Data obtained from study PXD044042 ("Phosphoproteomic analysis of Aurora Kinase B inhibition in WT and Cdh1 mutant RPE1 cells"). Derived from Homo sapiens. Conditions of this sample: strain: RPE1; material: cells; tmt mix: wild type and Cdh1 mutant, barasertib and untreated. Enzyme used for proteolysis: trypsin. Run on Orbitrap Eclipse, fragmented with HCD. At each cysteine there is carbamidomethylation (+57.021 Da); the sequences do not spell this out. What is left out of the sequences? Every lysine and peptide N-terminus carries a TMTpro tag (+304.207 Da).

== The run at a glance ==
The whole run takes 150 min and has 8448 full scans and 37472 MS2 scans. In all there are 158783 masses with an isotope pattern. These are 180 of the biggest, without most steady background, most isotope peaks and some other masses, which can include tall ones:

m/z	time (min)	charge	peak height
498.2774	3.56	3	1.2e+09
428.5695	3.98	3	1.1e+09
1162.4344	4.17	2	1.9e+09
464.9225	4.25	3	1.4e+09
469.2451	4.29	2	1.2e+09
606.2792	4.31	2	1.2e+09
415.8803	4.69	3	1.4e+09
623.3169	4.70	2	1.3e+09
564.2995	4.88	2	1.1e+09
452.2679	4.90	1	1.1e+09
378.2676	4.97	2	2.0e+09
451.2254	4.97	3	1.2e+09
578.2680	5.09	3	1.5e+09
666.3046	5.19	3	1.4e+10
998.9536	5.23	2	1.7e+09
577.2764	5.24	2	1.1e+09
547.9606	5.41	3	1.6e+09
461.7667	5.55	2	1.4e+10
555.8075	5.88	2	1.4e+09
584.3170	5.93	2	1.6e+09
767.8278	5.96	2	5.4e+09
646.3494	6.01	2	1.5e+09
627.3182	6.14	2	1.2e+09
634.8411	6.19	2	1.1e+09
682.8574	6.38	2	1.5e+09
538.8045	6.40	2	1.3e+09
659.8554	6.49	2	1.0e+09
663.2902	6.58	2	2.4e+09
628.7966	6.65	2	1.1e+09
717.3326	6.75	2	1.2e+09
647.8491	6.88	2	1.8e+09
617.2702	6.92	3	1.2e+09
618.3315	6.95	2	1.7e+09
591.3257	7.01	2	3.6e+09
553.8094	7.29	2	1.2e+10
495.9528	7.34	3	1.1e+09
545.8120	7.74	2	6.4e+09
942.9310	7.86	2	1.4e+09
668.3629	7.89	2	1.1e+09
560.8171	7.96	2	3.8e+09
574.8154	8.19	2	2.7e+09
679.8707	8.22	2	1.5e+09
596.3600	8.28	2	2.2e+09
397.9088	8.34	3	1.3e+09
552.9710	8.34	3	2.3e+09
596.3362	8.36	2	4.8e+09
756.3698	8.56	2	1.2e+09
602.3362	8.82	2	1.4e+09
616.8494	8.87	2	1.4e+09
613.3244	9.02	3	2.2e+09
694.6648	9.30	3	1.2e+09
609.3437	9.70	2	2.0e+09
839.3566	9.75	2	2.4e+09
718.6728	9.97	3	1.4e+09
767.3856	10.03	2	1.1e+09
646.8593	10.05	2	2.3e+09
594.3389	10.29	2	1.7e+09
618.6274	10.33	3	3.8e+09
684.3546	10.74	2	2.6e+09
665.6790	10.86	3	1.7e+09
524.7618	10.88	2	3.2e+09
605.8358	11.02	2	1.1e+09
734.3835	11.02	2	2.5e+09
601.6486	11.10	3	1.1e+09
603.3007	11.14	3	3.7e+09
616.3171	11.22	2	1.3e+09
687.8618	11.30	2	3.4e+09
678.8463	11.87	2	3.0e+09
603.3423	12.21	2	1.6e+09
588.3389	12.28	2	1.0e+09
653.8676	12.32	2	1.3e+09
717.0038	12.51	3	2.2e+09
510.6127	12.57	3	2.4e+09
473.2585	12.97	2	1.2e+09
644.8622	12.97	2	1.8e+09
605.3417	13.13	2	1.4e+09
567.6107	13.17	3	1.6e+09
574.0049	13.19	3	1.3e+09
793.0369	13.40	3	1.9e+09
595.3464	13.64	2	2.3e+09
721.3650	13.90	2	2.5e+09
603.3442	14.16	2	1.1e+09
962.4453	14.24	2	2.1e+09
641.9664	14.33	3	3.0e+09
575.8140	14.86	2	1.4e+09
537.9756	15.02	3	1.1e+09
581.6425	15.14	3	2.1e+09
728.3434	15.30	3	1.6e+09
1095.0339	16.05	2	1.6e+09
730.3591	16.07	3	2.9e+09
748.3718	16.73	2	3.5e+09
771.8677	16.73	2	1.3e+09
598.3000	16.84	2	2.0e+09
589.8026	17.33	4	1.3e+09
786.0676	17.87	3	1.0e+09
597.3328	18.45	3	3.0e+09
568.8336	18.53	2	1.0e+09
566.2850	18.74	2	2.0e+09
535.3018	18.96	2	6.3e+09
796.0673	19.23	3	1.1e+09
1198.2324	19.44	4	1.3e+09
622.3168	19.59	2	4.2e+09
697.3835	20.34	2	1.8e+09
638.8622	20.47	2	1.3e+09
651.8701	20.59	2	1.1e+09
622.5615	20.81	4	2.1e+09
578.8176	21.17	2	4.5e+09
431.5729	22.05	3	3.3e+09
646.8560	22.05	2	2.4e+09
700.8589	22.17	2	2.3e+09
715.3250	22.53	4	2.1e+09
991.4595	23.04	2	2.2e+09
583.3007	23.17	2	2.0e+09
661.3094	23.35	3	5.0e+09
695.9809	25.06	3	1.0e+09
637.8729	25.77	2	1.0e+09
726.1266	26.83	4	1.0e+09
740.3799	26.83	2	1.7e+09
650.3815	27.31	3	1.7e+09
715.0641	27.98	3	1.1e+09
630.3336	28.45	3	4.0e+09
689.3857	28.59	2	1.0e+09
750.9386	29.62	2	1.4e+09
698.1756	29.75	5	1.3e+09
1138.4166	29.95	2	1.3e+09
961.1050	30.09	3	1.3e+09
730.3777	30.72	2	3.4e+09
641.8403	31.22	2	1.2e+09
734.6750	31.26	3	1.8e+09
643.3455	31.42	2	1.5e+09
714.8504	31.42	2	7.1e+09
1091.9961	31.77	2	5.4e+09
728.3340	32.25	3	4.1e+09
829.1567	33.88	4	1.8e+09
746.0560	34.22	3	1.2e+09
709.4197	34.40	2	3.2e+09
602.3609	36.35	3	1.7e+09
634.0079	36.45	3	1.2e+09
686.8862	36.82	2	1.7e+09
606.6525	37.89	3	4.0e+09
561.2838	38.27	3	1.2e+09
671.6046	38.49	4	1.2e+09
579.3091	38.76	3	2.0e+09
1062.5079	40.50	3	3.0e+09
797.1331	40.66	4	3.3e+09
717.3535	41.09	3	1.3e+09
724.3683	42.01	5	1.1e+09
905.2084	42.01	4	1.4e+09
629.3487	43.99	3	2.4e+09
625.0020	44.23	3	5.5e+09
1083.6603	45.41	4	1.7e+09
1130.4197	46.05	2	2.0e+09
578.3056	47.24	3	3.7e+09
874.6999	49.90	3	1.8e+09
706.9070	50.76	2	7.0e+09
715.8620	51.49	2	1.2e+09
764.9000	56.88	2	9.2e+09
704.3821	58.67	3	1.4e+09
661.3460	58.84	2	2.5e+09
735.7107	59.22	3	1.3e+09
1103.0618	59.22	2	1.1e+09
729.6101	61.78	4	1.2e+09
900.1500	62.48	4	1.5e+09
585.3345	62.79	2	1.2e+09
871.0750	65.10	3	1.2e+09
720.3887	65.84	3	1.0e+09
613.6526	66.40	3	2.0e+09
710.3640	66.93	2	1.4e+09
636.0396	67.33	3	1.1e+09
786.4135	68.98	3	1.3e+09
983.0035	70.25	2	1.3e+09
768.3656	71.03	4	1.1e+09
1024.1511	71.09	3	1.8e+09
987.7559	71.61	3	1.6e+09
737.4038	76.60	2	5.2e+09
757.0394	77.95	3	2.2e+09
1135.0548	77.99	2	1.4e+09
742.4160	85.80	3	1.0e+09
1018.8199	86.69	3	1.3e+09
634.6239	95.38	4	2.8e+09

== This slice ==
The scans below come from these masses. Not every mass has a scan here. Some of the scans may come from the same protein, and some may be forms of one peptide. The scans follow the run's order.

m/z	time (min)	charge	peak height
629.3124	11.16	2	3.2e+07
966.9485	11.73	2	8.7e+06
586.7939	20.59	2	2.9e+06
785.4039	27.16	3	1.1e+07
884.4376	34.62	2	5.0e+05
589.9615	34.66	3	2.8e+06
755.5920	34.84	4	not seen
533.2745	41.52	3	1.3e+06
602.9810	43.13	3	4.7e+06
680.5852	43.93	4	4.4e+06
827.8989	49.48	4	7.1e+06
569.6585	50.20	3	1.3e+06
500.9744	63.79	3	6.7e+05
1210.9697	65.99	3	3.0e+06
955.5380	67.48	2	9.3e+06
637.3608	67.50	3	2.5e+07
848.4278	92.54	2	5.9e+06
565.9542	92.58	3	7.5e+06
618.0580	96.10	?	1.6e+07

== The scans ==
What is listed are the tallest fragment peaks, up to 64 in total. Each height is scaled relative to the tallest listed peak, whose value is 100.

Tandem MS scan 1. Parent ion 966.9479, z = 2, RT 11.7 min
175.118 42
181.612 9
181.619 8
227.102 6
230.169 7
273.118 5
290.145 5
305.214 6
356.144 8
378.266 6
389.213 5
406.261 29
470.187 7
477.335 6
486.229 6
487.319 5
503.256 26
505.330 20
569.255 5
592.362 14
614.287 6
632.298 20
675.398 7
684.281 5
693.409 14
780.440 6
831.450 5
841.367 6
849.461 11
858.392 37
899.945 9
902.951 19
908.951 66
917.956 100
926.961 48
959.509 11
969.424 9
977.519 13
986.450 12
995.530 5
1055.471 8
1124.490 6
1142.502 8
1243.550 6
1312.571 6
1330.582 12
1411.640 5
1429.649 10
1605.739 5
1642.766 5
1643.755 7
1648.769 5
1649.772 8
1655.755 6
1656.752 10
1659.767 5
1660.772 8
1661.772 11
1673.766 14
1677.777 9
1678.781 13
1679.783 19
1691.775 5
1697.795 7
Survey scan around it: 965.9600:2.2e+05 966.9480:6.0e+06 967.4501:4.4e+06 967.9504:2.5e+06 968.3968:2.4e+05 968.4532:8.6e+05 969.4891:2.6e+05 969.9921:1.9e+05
Suggested sequence: TVSTSS(+79.97)QPEENVDR
Match confidence: 99%
Lower-ranked matches: nothing close
Protein: Tyrosine-protein kinase ABL2 (ABL2, P42684)
Peak annotations:
175.118: y1
290.145: y2
389.213: y3
503.256: y4
632.298: y5
858.392: y7
986.450: y8
406.261: b1
505.330: b2
592.362: b3
693.409: b4
780.440: b5
1643.755: b12
273.118: y2-17
486.229: y4-17
614.287: y5-18
841.367: y7-17
969.424: y8-17
1055.471: y9-98
1142.502: y10-98
1243.550: y11-98
1330.582: y12-98
1429.649: y13-98
487.319: b2-18
675.398: b4-18
849.461: b6-98
977.519: b7-98
378.266: a1
477.335: a2
917.956: precursor-98^2
227.102: internal-PE
356.144: internal-PEE
470.187: internal-PEEN
569.255: internal-PEENV
684.281: internal-PEENVD
305.214: tag ion

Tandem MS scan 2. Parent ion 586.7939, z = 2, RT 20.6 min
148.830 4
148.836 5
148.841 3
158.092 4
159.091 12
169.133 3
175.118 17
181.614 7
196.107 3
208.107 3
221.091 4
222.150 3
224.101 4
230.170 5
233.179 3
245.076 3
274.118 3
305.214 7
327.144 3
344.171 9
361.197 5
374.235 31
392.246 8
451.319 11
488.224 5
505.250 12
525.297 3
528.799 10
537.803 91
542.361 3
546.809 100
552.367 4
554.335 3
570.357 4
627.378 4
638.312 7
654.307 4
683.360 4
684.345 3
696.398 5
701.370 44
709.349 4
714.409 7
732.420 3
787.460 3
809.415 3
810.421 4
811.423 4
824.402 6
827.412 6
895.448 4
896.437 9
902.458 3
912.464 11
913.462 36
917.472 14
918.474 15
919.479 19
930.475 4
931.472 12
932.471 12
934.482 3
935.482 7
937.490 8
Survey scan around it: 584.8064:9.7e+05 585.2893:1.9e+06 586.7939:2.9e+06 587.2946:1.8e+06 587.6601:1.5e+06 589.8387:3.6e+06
Suggested sequence: S(+79.97)PVGSWR
Match confidence: 99%
Lower-ranked matches: nothing close
Protein: Rho GTPase-activating protein 32 (ARHGAP32, A7KAX9)
Peak annotations:
175.118: y1
361.197: y2
505.250: y4
701.370: y6
158.092: y1-17
344.171: y2-17
488.224: y4-17
683.360: y6-18
684.345: y6-17
570.357: b3-98
627.378: b4-98
714.409: b5-98
537.803: precursor-98^2
159.091: immonium W
305.214: tag ion

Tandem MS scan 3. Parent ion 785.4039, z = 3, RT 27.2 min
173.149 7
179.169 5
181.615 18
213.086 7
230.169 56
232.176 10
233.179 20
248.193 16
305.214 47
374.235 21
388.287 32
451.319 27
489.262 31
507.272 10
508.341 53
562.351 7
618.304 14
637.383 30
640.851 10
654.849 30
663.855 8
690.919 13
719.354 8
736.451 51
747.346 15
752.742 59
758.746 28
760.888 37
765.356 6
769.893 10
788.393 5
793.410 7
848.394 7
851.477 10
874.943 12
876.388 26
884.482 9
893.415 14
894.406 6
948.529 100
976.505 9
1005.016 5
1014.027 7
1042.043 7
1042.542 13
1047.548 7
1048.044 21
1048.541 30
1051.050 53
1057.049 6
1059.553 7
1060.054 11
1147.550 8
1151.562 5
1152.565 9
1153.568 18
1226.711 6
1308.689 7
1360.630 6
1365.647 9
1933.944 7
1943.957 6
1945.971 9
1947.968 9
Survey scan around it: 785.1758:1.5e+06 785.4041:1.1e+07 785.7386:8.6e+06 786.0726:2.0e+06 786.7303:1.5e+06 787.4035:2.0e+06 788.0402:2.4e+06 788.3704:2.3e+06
Suggested sequence: S(+79.97)DEEEKPDVEGK
Match confidence: 99%
Lower-ranked matches: nothing close
Protein: Transcription elongation factor A protein-like 3 (TCEAL3, Q969E4)
Peak annotations:
451.319: y1
508.341: y2
637.383: y3
736.451: y4
851.477: y5
948.529: y6
690.919: y7^2
884.482: y10^2
489.262: b2-98
618.304: b3-98
747.346: b4-98
876.388: b5-98
1308.689: b6-98
654.849: b6-98^2
760.888: b8-98^2
874.943: b10-98^2
752.742: precursor-98^3
213.086: internal-PD
562.351: internal-EK
305.214: tag ion

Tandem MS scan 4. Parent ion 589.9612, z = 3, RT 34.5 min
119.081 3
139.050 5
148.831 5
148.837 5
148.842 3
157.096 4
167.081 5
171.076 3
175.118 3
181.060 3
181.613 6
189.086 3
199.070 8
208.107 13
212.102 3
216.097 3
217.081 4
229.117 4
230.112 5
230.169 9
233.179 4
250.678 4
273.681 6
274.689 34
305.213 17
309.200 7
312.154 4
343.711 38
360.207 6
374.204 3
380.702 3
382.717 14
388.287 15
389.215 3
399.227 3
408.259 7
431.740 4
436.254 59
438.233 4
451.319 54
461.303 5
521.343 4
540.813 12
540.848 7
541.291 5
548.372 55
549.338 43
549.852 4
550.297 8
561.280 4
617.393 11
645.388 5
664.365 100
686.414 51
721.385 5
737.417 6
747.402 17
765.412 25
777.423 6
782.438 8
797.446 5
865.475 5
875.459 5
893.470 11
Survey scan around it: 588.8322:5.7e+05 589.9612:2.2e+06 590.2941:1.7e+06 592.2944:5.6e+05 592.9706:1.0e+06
Suggested sequence: MLDTQCS(+79.97)PK
Match confidence: 99%
Lower-ranked matches: nothing close
Protein: Brefeldin A-inhibited guanine nucleotide-exchange protein 3 (ARFGEF3, Q5TH69)
Peak annotations:
451.319: y1
548.372: y2
274.689: y2^2
436.254: b1
549.338: b2
664.365: b3
765.412: b4
893.470: b5
617.393: y3-98
309.200: y3-98^2
777.423: y4-98
389.215: y4-98^2
561.280: y7-98^2
747.402: b4-18
875.459: b5-18
408.259: a1
521.343: a2
737.417: a4
865.475: a5
189.086: internal-DT-28
199.070: internal-DT-18
212.102: internal-TQ-18
217.081: internal-DT
229.117: internal-LD
230.112: internal-TQ
305.213: tag ion

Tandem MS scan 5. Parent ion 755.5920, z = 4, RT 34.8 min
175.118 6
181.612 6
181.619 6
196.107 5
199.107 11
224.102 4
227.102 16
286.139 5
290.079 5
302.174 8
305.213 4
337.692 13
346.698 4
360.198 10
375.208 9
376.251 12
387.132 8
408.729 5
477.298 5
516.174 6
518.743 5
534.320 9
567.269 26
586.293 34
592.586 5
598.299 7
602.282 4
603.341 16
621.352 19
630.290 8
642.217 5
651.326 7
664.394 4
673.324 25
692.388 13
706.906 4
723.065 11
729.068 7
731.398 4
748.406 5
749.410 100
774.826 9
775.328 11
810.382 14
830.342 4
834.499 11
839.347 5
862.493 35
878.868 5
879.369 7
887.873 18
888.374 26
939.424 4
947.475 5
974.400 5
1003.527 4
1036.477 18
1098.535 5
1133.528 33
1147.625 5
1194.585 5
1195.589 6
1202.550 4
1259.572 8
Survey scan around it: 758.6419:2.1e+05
Suggested sequence: ATGSAGLLGDPECEGS(+79.97)PPEHSPEQGR
Match confidence: 99%
Lower-ranked matches: nothing close
Protein: Brefeldin A-inhibited guanine nucleotide-exchange protein 3 (ARFGEF3, Q5TH69)
Peak annotations:
175.118: y1
360.198: y3
586.293: y5
673.324: y6
810.382: y7
939.424: y8
1036.477: y9
518.743: y9^2
1133.528: y10
567.269: y10^2
376.251: b1
477.298: b2
534.320: b3
621.352: b4
692.388: b5
749.410: b6
862.493: b7
1147.625: b10
1202.550: y11-98
1259.572: y12-98
630.290: y12-98^2
774.826: y14-98^2
839.347: y15-98^2
887.873: y16-98^2
603.341: b4-18
731.398: b6-18
664.394: a5
834.499: a7
199.107: internal-PE-28
227.102: internal-PE
286.139: internal-LGD
290.079: internal-EC
387.132: internal-PEC
516.174: internal-PECE
305.213: tag ion
775.328: y14-98^2 isotope
888.374: y16-98^2 isotope

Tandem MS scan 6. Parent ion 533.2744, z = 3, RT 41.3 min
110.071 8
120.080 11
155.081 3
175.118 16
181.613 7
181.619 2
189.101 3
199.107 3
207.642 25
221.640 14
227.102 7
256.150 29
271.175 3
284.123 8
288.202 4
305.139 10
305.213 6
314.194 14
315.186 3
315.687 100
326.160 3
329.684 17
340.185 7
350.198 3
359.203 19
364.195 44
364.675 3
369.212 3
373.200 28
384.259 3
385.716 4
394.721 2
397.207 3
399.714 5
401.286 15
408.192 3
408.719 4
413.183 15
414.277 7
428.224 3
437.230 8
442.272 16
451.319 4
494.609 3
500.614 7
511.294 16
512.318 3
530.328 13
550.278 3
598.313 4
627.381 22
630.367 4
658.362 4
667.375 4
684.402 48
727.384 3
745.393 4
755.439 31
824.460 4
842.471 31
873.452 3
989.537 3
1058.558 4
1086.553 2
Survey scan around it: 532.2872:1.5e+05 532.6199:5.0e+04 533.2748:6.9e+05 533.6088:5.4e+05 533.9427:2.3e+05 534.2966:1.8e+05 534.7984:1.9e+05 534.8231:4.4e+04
Suggested sequence: HS(+79.97)FSAGPELLR
Match confidence: 99%
Lower-ranked matches: nothing close
Protein: Brefeldin A-inhibited guanine nucleotide-exchange protein 3 (ARFGEF3, Q5TH69)
Peak annotations:
175.118: y1
288.202: y2
401.286: y3
530.328: y4
627.381: y5
314.194: y5^2
684.402: y6
755.439: y7
842.471: y8
989.537: y9
442.272: b1
221.640: b1^2
305.139: b2^2
271.175: y2-17
384.259: y3-17
512.318: y4-18
667.375: y6-17
824.460: y8-18
1058.558: y10-98
511.294: b2-98
256.150: b2-98^2
658.362: b3-98
329.684: b3-98^2
745.393: b4-98
373.200: b4-98^2
413.183: b4-18^2
408.719: b5-98^2
873.452: b6-98
437.230: b6-98^2
550.278: b8-98^2
414.277: a1
500.614: precursor-98^3
155.081: internal-GP
199.107: internal-PE-28
227.102: internal-PE
284.123: internal-GPE
340.185: internal-PEL
397.207: internal-GPEL
110.071: immonium H
120.080: immonium F
305.213: tag ion

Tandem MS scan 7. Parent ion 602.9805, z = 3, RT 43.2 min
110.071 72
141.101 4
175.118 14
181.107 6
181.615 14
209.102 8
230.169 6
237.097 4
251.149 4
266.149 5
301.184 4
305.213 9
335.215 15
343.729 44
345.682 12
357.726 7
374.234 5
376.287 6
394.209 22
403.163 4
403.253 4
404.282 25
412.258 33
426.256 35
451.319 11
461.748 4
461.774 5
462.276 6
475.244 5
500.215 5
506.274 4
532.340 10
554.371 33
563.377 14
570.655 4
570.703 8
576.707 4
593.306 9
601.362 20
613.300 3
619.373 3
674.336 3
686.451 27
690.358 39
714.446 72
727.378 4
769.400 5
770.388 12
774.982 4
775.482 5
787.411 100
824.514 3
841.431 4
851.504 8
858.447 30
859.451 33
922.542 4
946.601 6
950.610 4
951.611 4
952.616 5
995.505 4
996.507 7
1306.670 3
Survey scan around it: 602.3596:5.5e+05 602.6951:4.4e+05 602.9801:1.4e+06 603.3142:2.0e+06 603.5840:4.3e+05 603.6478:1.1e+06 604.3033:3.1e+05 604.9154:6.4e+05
Suggested sequence: VQS(+79.97)LHAPPSSMIR
Match confidence: 99%
Lower-ranked matches: nothing close
Protein: Rho GTPase-activating protein 32 (ARHGAP32, A7KAX9)
Peak annotations:
175.118: y1
506.274: y4
593.306: y5
690.358: y6
345.682: y6^2
787.411: y7
394.209: y7^2
858.447: y8
995.505: y9
404.282: b1
532.340: b2
475.244: b5^2
769.400: y7-18
770.388: y7-17
601.362: b3-98
714.446: b4-98
851.504: b5-98
426.256: b5-98^2
922.542: b6-98
461.774: b6-98^2
376.287: a1
181.107: internal-HA-28
209.102: internal-HA
251.149: internal-LH
266.149: internal-APP
403.163: internal-PSSM
500.215: internal-PPSSM
613.300: internal-PPSSMI
110.071: immonium H
305.213: tag ion
462.276: b6-98^2 isotope

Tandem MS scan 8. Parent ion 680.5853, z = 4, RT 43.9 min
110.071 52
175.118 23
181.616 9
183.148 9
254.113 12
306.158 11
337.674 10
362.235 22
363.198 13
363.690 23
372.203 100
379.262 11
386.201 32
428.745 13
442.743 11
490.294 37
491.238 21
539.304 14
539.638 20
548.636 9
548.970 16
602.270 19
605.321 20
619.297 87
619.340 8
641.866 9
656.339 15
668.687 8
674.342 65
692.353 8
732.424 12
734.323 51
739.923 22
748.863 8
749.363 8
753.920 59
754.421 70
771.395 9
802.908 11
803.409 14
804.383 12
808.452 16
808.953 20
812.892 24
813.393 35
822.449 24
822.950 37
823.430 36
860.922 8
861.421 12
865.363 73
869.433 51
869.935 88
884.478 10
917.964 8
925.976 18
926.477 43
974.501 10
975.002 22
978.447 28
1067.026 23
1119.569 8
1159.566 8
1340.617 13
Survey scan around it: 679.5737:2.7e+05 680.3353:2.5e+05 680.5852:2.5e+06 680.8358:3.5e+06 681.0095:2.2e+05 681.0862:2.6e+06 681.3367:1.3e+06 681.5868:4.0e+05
Suggested sequence: GQDS(+79.97)PLLQRPQHLMDQGQMR
Match confidence: 99%
Lower-ranked matches: nothing close
Protein: Brefeldin A-inhibited guanine nucleotide-exchange protein 3 (ARFGEF3, Q5TH69)
Peak annotations:
175.118: y1
306.158: y2
491.238: y4
619.297: y5
734.323: y6
865.363: y7
978.447: y8
1340.617: y11
748.863: y12^2
812.892: y13^2
869.433: y14^2
925.976: y15^2
974.501: y16^2
362.235: b1
490.294: b2
605.321: b3
802.908: b11^2
602.270: y5-17
804.383: y13-17^2
860.922: y14-17^2
674.342: b4-98
771.395: b5-98
884.478: b6-98
753.920: b11-98^2
822.449: b12-98^2
110.071: immonium H
749.363: y12^2 isotope
754.421: b11-98^2 isotope
803.409: b11^2 isotope
813.393: y13^2 isotope
822.950: b12-98^2 isotope
861.421: y14-17^2 isotope
869.935: y14^2 isotope
975.002: y16^2 isotope

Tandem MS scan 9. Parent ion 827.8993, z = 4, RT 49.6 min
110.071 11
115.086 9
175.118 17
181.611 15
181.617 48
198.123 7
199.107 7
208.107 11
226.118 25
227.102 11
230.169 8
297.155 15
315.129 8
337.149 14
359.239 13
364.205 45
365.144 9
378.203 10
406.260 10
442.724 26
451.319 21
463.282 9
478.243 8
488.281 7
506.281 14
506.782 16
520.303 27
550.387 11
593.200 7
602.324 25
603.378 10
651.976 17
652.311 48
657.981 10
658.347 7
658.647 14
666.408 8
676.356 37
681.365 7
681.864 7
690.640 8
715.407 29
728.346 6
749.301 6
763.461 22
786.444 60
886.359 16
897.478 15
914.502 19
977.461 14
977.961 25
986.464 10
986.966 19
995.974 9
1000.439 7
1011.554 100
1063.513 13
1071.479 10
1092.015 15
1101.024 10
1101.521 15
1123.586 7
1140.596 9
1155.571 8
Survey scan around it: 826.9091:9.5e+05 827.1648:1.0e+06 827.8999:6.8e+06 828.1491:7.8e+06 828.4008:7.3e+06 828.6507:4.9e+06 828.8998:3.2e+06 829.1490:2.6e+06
Suggested sequence: TGGSS(+79.97)PEALHRPYGCDVEPQALNEAIR
Match confidence: 65%
Lower-ranked matches: TGGS(+79.97)SPEALHRPYGCDVEPQALNEAIR, probability 35%
These differ only in where the modification sits.
Protein: Tyrosine-protein kinase ABL2 (ABL2, P42684)
Peak annotations, taking the likeliest candidate:
175.118: y1
359.239: y3
488.281: y4
602.324: y5
715.407: y6
786.444: y7
914.502: y8
1011.554: y9
506.281: y9^2
1140.596: y10
406.260: b1
463.282: b2
520.303: b3
690.640: b16^3
897.478: y8-17
676.356: b5-98
986.464: b16-98^2
198.123: internal-PQ-28
199.107: internal-PE-28
226.118: internal-PQ
227.102: internal-PE
297.155: internal-PQA
315.129: internal-NEA
593.200: internal-PYGCD
110.071: immonium H
506.782: y9^2 isotope
986.966: b16-98^2 isotope

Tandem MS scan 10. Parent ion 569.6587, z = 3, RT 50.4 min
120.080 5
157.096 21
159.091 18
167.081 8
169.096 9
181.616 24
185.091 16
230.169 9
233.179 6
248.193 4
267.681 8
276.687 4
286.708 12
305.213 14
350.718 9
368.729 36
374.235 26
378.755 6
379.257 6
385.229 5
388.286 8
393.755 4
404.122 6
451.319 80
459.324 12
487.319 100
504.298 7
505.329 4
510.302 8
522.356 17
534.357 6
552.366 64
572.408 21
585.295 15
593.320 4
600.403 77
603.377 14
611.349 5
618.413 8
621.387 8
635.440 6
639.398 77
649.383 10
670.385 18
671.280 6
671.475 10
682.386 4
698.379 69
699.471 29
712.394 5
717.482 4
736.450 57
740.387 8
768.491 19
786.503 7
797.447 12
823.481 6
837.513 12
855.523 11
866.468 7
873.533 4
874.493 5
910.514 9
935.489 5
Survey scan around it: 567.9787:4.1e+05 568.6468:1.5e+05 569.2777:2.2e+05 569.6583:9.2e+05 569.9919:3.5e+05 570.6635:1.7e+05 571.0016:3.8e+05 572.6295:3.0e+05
Suggested sequence: S(+79.97)LLVSSPSTK
Match confidence: 99%
Lower-ranked matches: nothing close
Protein: Rho GTPase-activating protein 32 (ARHGAP32, A7KAX9)
Peak annotations:
451.319: y1
552.366: y2
276.687: y2^2
639.398: y3
736.450: y4
368.729: y4^2
823.481: y5
910.514: y6
585.295: b2
698.379: b3
797.447: b4
534.357: y2-18
267.681: y2-18^2
621.387: y3-18
487.319: b2-98
600.403: b3-98
699.471: b4-98
786.503: b5-98
866.468: b5-18
873.533: b6-98
670.385: a3
157.096: internal-SP-28
167.081: internal-SP-18
185.091: internal-SP
305.213: tag ion

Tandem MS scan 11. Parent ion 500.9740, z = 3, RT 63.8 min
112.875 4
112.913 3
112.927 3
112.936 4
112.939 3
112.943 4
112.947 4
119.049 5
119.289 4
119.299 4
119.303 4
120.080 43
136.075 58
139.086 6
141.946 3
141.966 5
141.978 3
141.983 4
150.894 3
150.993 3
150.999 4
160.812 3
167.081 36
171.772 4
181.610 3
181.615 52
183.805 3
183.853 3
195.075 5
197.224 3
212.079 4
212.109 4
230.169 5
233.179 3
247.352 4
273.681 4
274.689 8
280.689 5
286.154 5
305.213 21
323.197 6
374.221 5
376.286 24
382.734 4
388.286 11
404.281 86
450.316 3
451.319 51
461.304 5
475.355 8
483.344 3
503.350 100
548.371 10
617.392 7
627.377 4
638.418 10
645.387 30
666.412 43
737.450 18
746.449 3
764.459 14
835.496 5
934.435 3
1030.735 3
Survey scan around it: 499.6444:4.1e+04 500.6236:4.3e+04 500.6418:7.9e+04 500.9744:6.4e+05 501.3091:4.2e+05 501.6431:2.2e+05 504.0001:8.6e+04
Suggested sequence: VVYAFS(-18.01)PK
Match confidence: 90%
Lower-ranked matches: nothing close
Protein: Rho GTPase-activating protein 32 (ARHGAP32, A7KAX9)
Peak annotations:
451.319: y1
548.371: y2
274.689: y2^2
617.392: y3
764.459: y4
382.734: y4^2
835.496: y5
404.281: b1
503.350: b2
666.412: b3
737.450: b4
746.449: y4-18
374.221: y4-17^2
376.286: a1
475.355: a2
638.418: a3
139.086: internal-S(-18.01)P-28
167.081: internal-S(-18.01)P
120.080: immonium F
136.075: immonium Y
305.213: tag ion

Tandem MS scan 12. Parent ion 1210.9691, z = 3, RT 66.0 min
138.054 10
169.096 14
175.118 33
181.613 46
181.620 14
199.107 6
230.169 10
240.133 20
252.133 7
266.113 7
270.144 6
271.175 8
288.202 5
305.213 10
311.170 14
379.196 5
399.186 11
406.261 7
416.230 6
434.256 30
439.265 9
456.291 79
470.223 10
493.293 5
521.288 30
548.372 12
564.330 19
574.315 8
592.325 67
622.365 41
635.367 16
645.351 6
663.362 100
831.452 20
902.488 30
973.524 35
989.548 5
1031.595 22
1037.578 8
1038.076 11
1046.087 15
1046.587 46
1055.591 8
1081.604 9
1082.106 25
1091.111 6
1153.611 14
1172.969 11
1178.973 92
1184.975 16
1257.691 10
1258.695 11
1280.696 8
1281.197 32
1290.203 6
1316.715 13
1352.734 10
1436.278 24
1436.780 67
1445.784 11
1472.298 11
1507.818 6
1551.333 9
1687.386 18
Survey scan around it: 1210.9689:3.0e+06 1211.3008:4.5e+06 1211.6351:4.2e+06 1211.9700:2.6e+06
Suggested sequence: ESAAPAAAPTAEAPPPSVVTRPEPQALPS(+79.97)PAIR
Match confidence: 90%
Lower-ranked matches: nothing close
Protein: Probable ATP-dependent RNA helicase DDX17 (DDX17, Q92841)
Peak annotations:
175.118: y1
288.202: y2
456.291: y4
434.256: b1
521.288: b2
592.325: b3
663.362: b4
831.452: b6
902.488: b7
973.524: b8
271.175: y2-17
439.265: y4-17
622.365: y6-98
1031.595: y10-98
1257.691: y12-98
1046.087: y20-98^2
1081.604: y21-98^2
1280.696: y25-98^2
574.315: b3-18
645.351: b4-18
1153.611: b10-18
406.261: a1
493.293: a2
564.330: a3
635.367: a4
169.096: internal-AP
199.107: internal-PT
240.133: internal-AAP
252.133: internal-APT-18
270.144: internal-APT
311.170: internal-AAPA
379.196: internal-PPPS
399.186: internal-PTAE
470.223: internal-PTAEA
305.213: tag ion
1258.695: y12-98 isotope

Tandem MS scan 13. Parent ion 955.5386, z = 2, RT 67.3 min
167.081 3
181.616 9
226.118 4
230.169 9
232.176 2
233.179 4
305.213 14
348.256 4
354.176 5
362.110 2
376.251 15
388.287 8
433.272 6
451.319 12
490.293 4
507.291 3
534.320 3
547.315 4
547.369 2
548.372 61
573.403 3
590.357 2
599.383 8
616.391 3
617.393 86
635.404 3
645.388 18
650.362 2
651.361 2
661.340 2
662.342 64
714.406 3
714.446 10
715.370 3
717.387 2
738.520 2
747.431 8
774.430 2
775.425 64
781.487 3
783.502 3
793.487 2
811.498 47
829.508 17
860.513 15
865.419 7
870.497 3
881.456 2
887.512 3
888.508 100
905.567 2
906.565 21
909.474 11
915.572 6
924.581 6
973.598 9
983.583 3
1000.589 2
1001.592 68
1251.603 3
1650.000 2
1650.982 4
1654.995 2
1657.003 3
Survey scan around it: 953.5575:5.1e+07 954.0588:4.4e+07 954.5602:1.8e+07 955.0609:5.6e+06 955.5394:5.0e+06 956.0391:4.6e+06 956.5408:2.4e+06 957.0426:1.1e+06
Suggested sequence: AGGGDLLLPPS(+79.97)PK
Match confidence: 99%
Lower-ranked matches: nothing close
Protein: Brefeldin A-inhibited guanine nucleotide-exchange protein 3 (ARFGEF3, Q5TH69)
Peak annotations:
451.319: y1
548.372: y2
715.370: y3
909.474: y5
376.251: b1
433.272: b2
490.293: b3
547.315: b4
662.342: b5
775.425: b6
888.508: b7
1001.592: b8
617.393: y3-98
714.446: y4-98
811.498: y5-98
924.581: y6-98
870.497: b7-18
983.583: b8-18
348.256: a1
747.431: a6
860.513: a7
973.598: a8
362.110: internal-PPS(+79.97)
305.213: tag ion

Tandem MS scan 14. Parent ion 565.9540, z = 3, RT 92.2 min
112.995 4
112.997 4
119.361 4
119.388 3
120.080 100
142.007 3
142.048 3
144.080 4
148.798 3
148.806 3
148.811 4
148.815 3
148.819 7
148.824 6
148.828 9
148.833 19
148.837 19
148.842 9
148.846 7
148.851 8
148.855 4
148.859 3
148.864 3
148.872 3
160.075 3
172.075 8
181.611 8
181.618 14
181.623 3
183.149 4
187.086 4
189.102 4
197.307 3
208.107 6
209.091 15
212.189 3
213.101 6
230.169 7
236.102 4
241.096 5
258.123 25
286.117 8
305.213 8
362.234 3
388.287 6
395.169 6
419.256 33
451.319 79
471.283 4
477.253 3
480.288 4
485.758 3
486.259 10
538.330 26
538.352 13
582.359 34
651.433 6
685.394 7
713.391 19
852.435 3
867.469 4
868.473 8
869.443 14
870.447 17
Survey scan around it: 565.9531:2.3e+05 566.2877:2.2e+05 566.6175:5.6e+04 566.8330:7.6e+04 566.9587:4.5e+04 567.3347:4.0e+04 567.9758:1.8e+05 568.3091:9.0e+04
Suggested sequence: GGFFS(+79.97)SFMK
Match confidence: 50%
Lower-ranked matches: GGFFSS(+79.97)FMK, probability 45%
These differ only in where the modification sits.
Protein: Tyrosine-protein kinase ABL2 (ABL2, P42684)
Peak annotations, taking the likeliest candidate:
451.319: y1
582.359: y2
362.234: b1
419.256: b2
713.391: b4
869.443: b6-98
538.330: a3
685.394: a4
120.080: immonium F
305.213: tag ion

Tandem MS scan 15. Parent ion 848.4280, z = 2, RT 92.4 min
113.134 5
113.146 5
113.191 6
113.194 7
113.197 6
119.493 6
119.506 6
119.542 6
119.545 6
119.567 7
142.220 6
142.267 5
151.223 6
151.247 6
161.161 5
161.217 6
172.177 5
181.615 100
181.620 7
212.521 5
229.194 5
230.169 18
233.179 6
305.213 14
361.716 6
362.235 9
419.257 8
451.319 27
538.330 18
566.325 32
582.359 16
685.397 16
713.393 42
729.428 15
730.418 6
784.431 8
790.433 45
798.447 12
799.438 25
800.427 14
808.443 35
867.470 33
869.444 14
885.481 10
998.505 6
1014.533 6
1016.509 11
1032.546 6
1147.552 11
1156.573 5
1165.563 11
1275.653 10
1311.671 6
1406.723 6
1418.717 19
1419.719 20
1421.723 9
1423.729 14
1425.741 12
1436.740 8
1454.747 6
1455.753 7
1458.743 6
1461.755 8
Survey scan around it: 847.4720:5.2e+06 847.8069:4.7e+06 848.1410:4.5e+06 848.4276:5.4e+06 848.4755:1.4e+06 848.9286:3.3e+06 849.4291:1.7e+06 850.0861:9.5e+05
Suggested sequence: GGFFSS(+79.97)FMK
Match confidence: 99%
Lower-ranked matches: nothing close
Protein: Tyrosine-protein kinase ABL2 (ABL2, P42684)
Peak annotations:
451.319: y1
582.359: y2
729.428: y3
362.235: b1
419.257: b2
566.325: b3
713.393: b4
800.427: b5
798.447: y4-98
885.481: y5-98
1032.546: y6-98
869.444: b6-98
1016.509: b7-98
1147.552: b8-98
538.330: a3
685.397: a4
799.438: precursor-98^2
305.213: tag ion

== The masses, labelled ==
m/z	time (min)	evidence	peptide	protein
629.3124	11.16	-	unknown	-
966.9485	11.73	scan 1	TVSTSS(+79.97)QPEENVDR	ABL2
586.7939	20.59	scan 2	S(+79.97)PVGSWR	ARHGAP32
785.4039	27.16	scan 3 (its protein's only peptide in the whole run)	S(+79.97)DEEEKPDVEGK	TCEAL3 (rests on one peptide)
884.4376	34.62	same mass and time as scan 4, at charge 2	MLDTQCS(+79.97)PK	ARFGEF3
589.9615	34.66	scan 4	MLDTQCS(+79.97)PK	ARFGEF3
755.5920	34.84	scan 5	ATGSAGLLGDPECEGS(+79.97)PPEHSPEQGR	ARFGEF3
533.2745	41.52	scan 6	HS(+79.97)FSAGPELLR	ARFGEF3
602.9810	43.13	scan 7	VQS(+79.97)LHAPPSSMIR	ARHGAP32
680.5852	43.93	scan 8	GQDS(+79.97)PLLQRPQHLMDQGQMR	ARFGEF3
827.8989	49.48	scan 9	TGGSS(+79.97)PEALHRPYGCDVEPQALNEAIR (site uncertain)	ABL2
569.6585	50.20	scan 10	S(+79.97)LLVSSPSTK	ARHGAP32
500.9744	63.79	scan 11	VVYAFS(-18.01)PK	ARHGAP32
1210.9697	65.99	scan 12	ESAAPAAAPTAEAPPPSVVTRPEPQALPS(+79.97)PAIR	DDX17
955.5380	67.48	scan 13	AGGGDLLLPPS(+79.97)PK	ARFGEF3
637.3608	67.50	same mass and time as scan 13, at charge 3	AGGGDLLLPPS(+79.97)PK	ARFGEF3
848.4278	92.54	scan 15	GGFFSS(+79.97)FMK	ABL2
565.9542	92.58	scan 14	GGFFS(+79.97)SFMK (site uncertain)	ABL2
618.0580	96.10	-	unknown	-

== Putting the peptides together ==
- Scans 1, 9, 14 and 15: 3 peptides of Tyrosine-protein kinase ABL2 (ABL2, P42684). These scans cover residues 68-94, 650-658 and 815-828 of its 1182 residues.
- Scans 2, 7, 10 and 11: 4 peptides of Rho GTPase-activating protein 32 (ARHGAP32, A7KAX9). These scans cover residues 587-596, 655-661, 887-894 and 1583-1595 of its 2087 residues.
- Scans 4, 5, 6, 8 and 13: 5 peptides of Brefeldin A-inhibited guanine nucleotide-exchange protein 3 (ARFGEF3, Q5TH69). These scans cover residues 1046-1071, 1670-1678, 1981-1993 and 2058-2088 of its 2177 residues.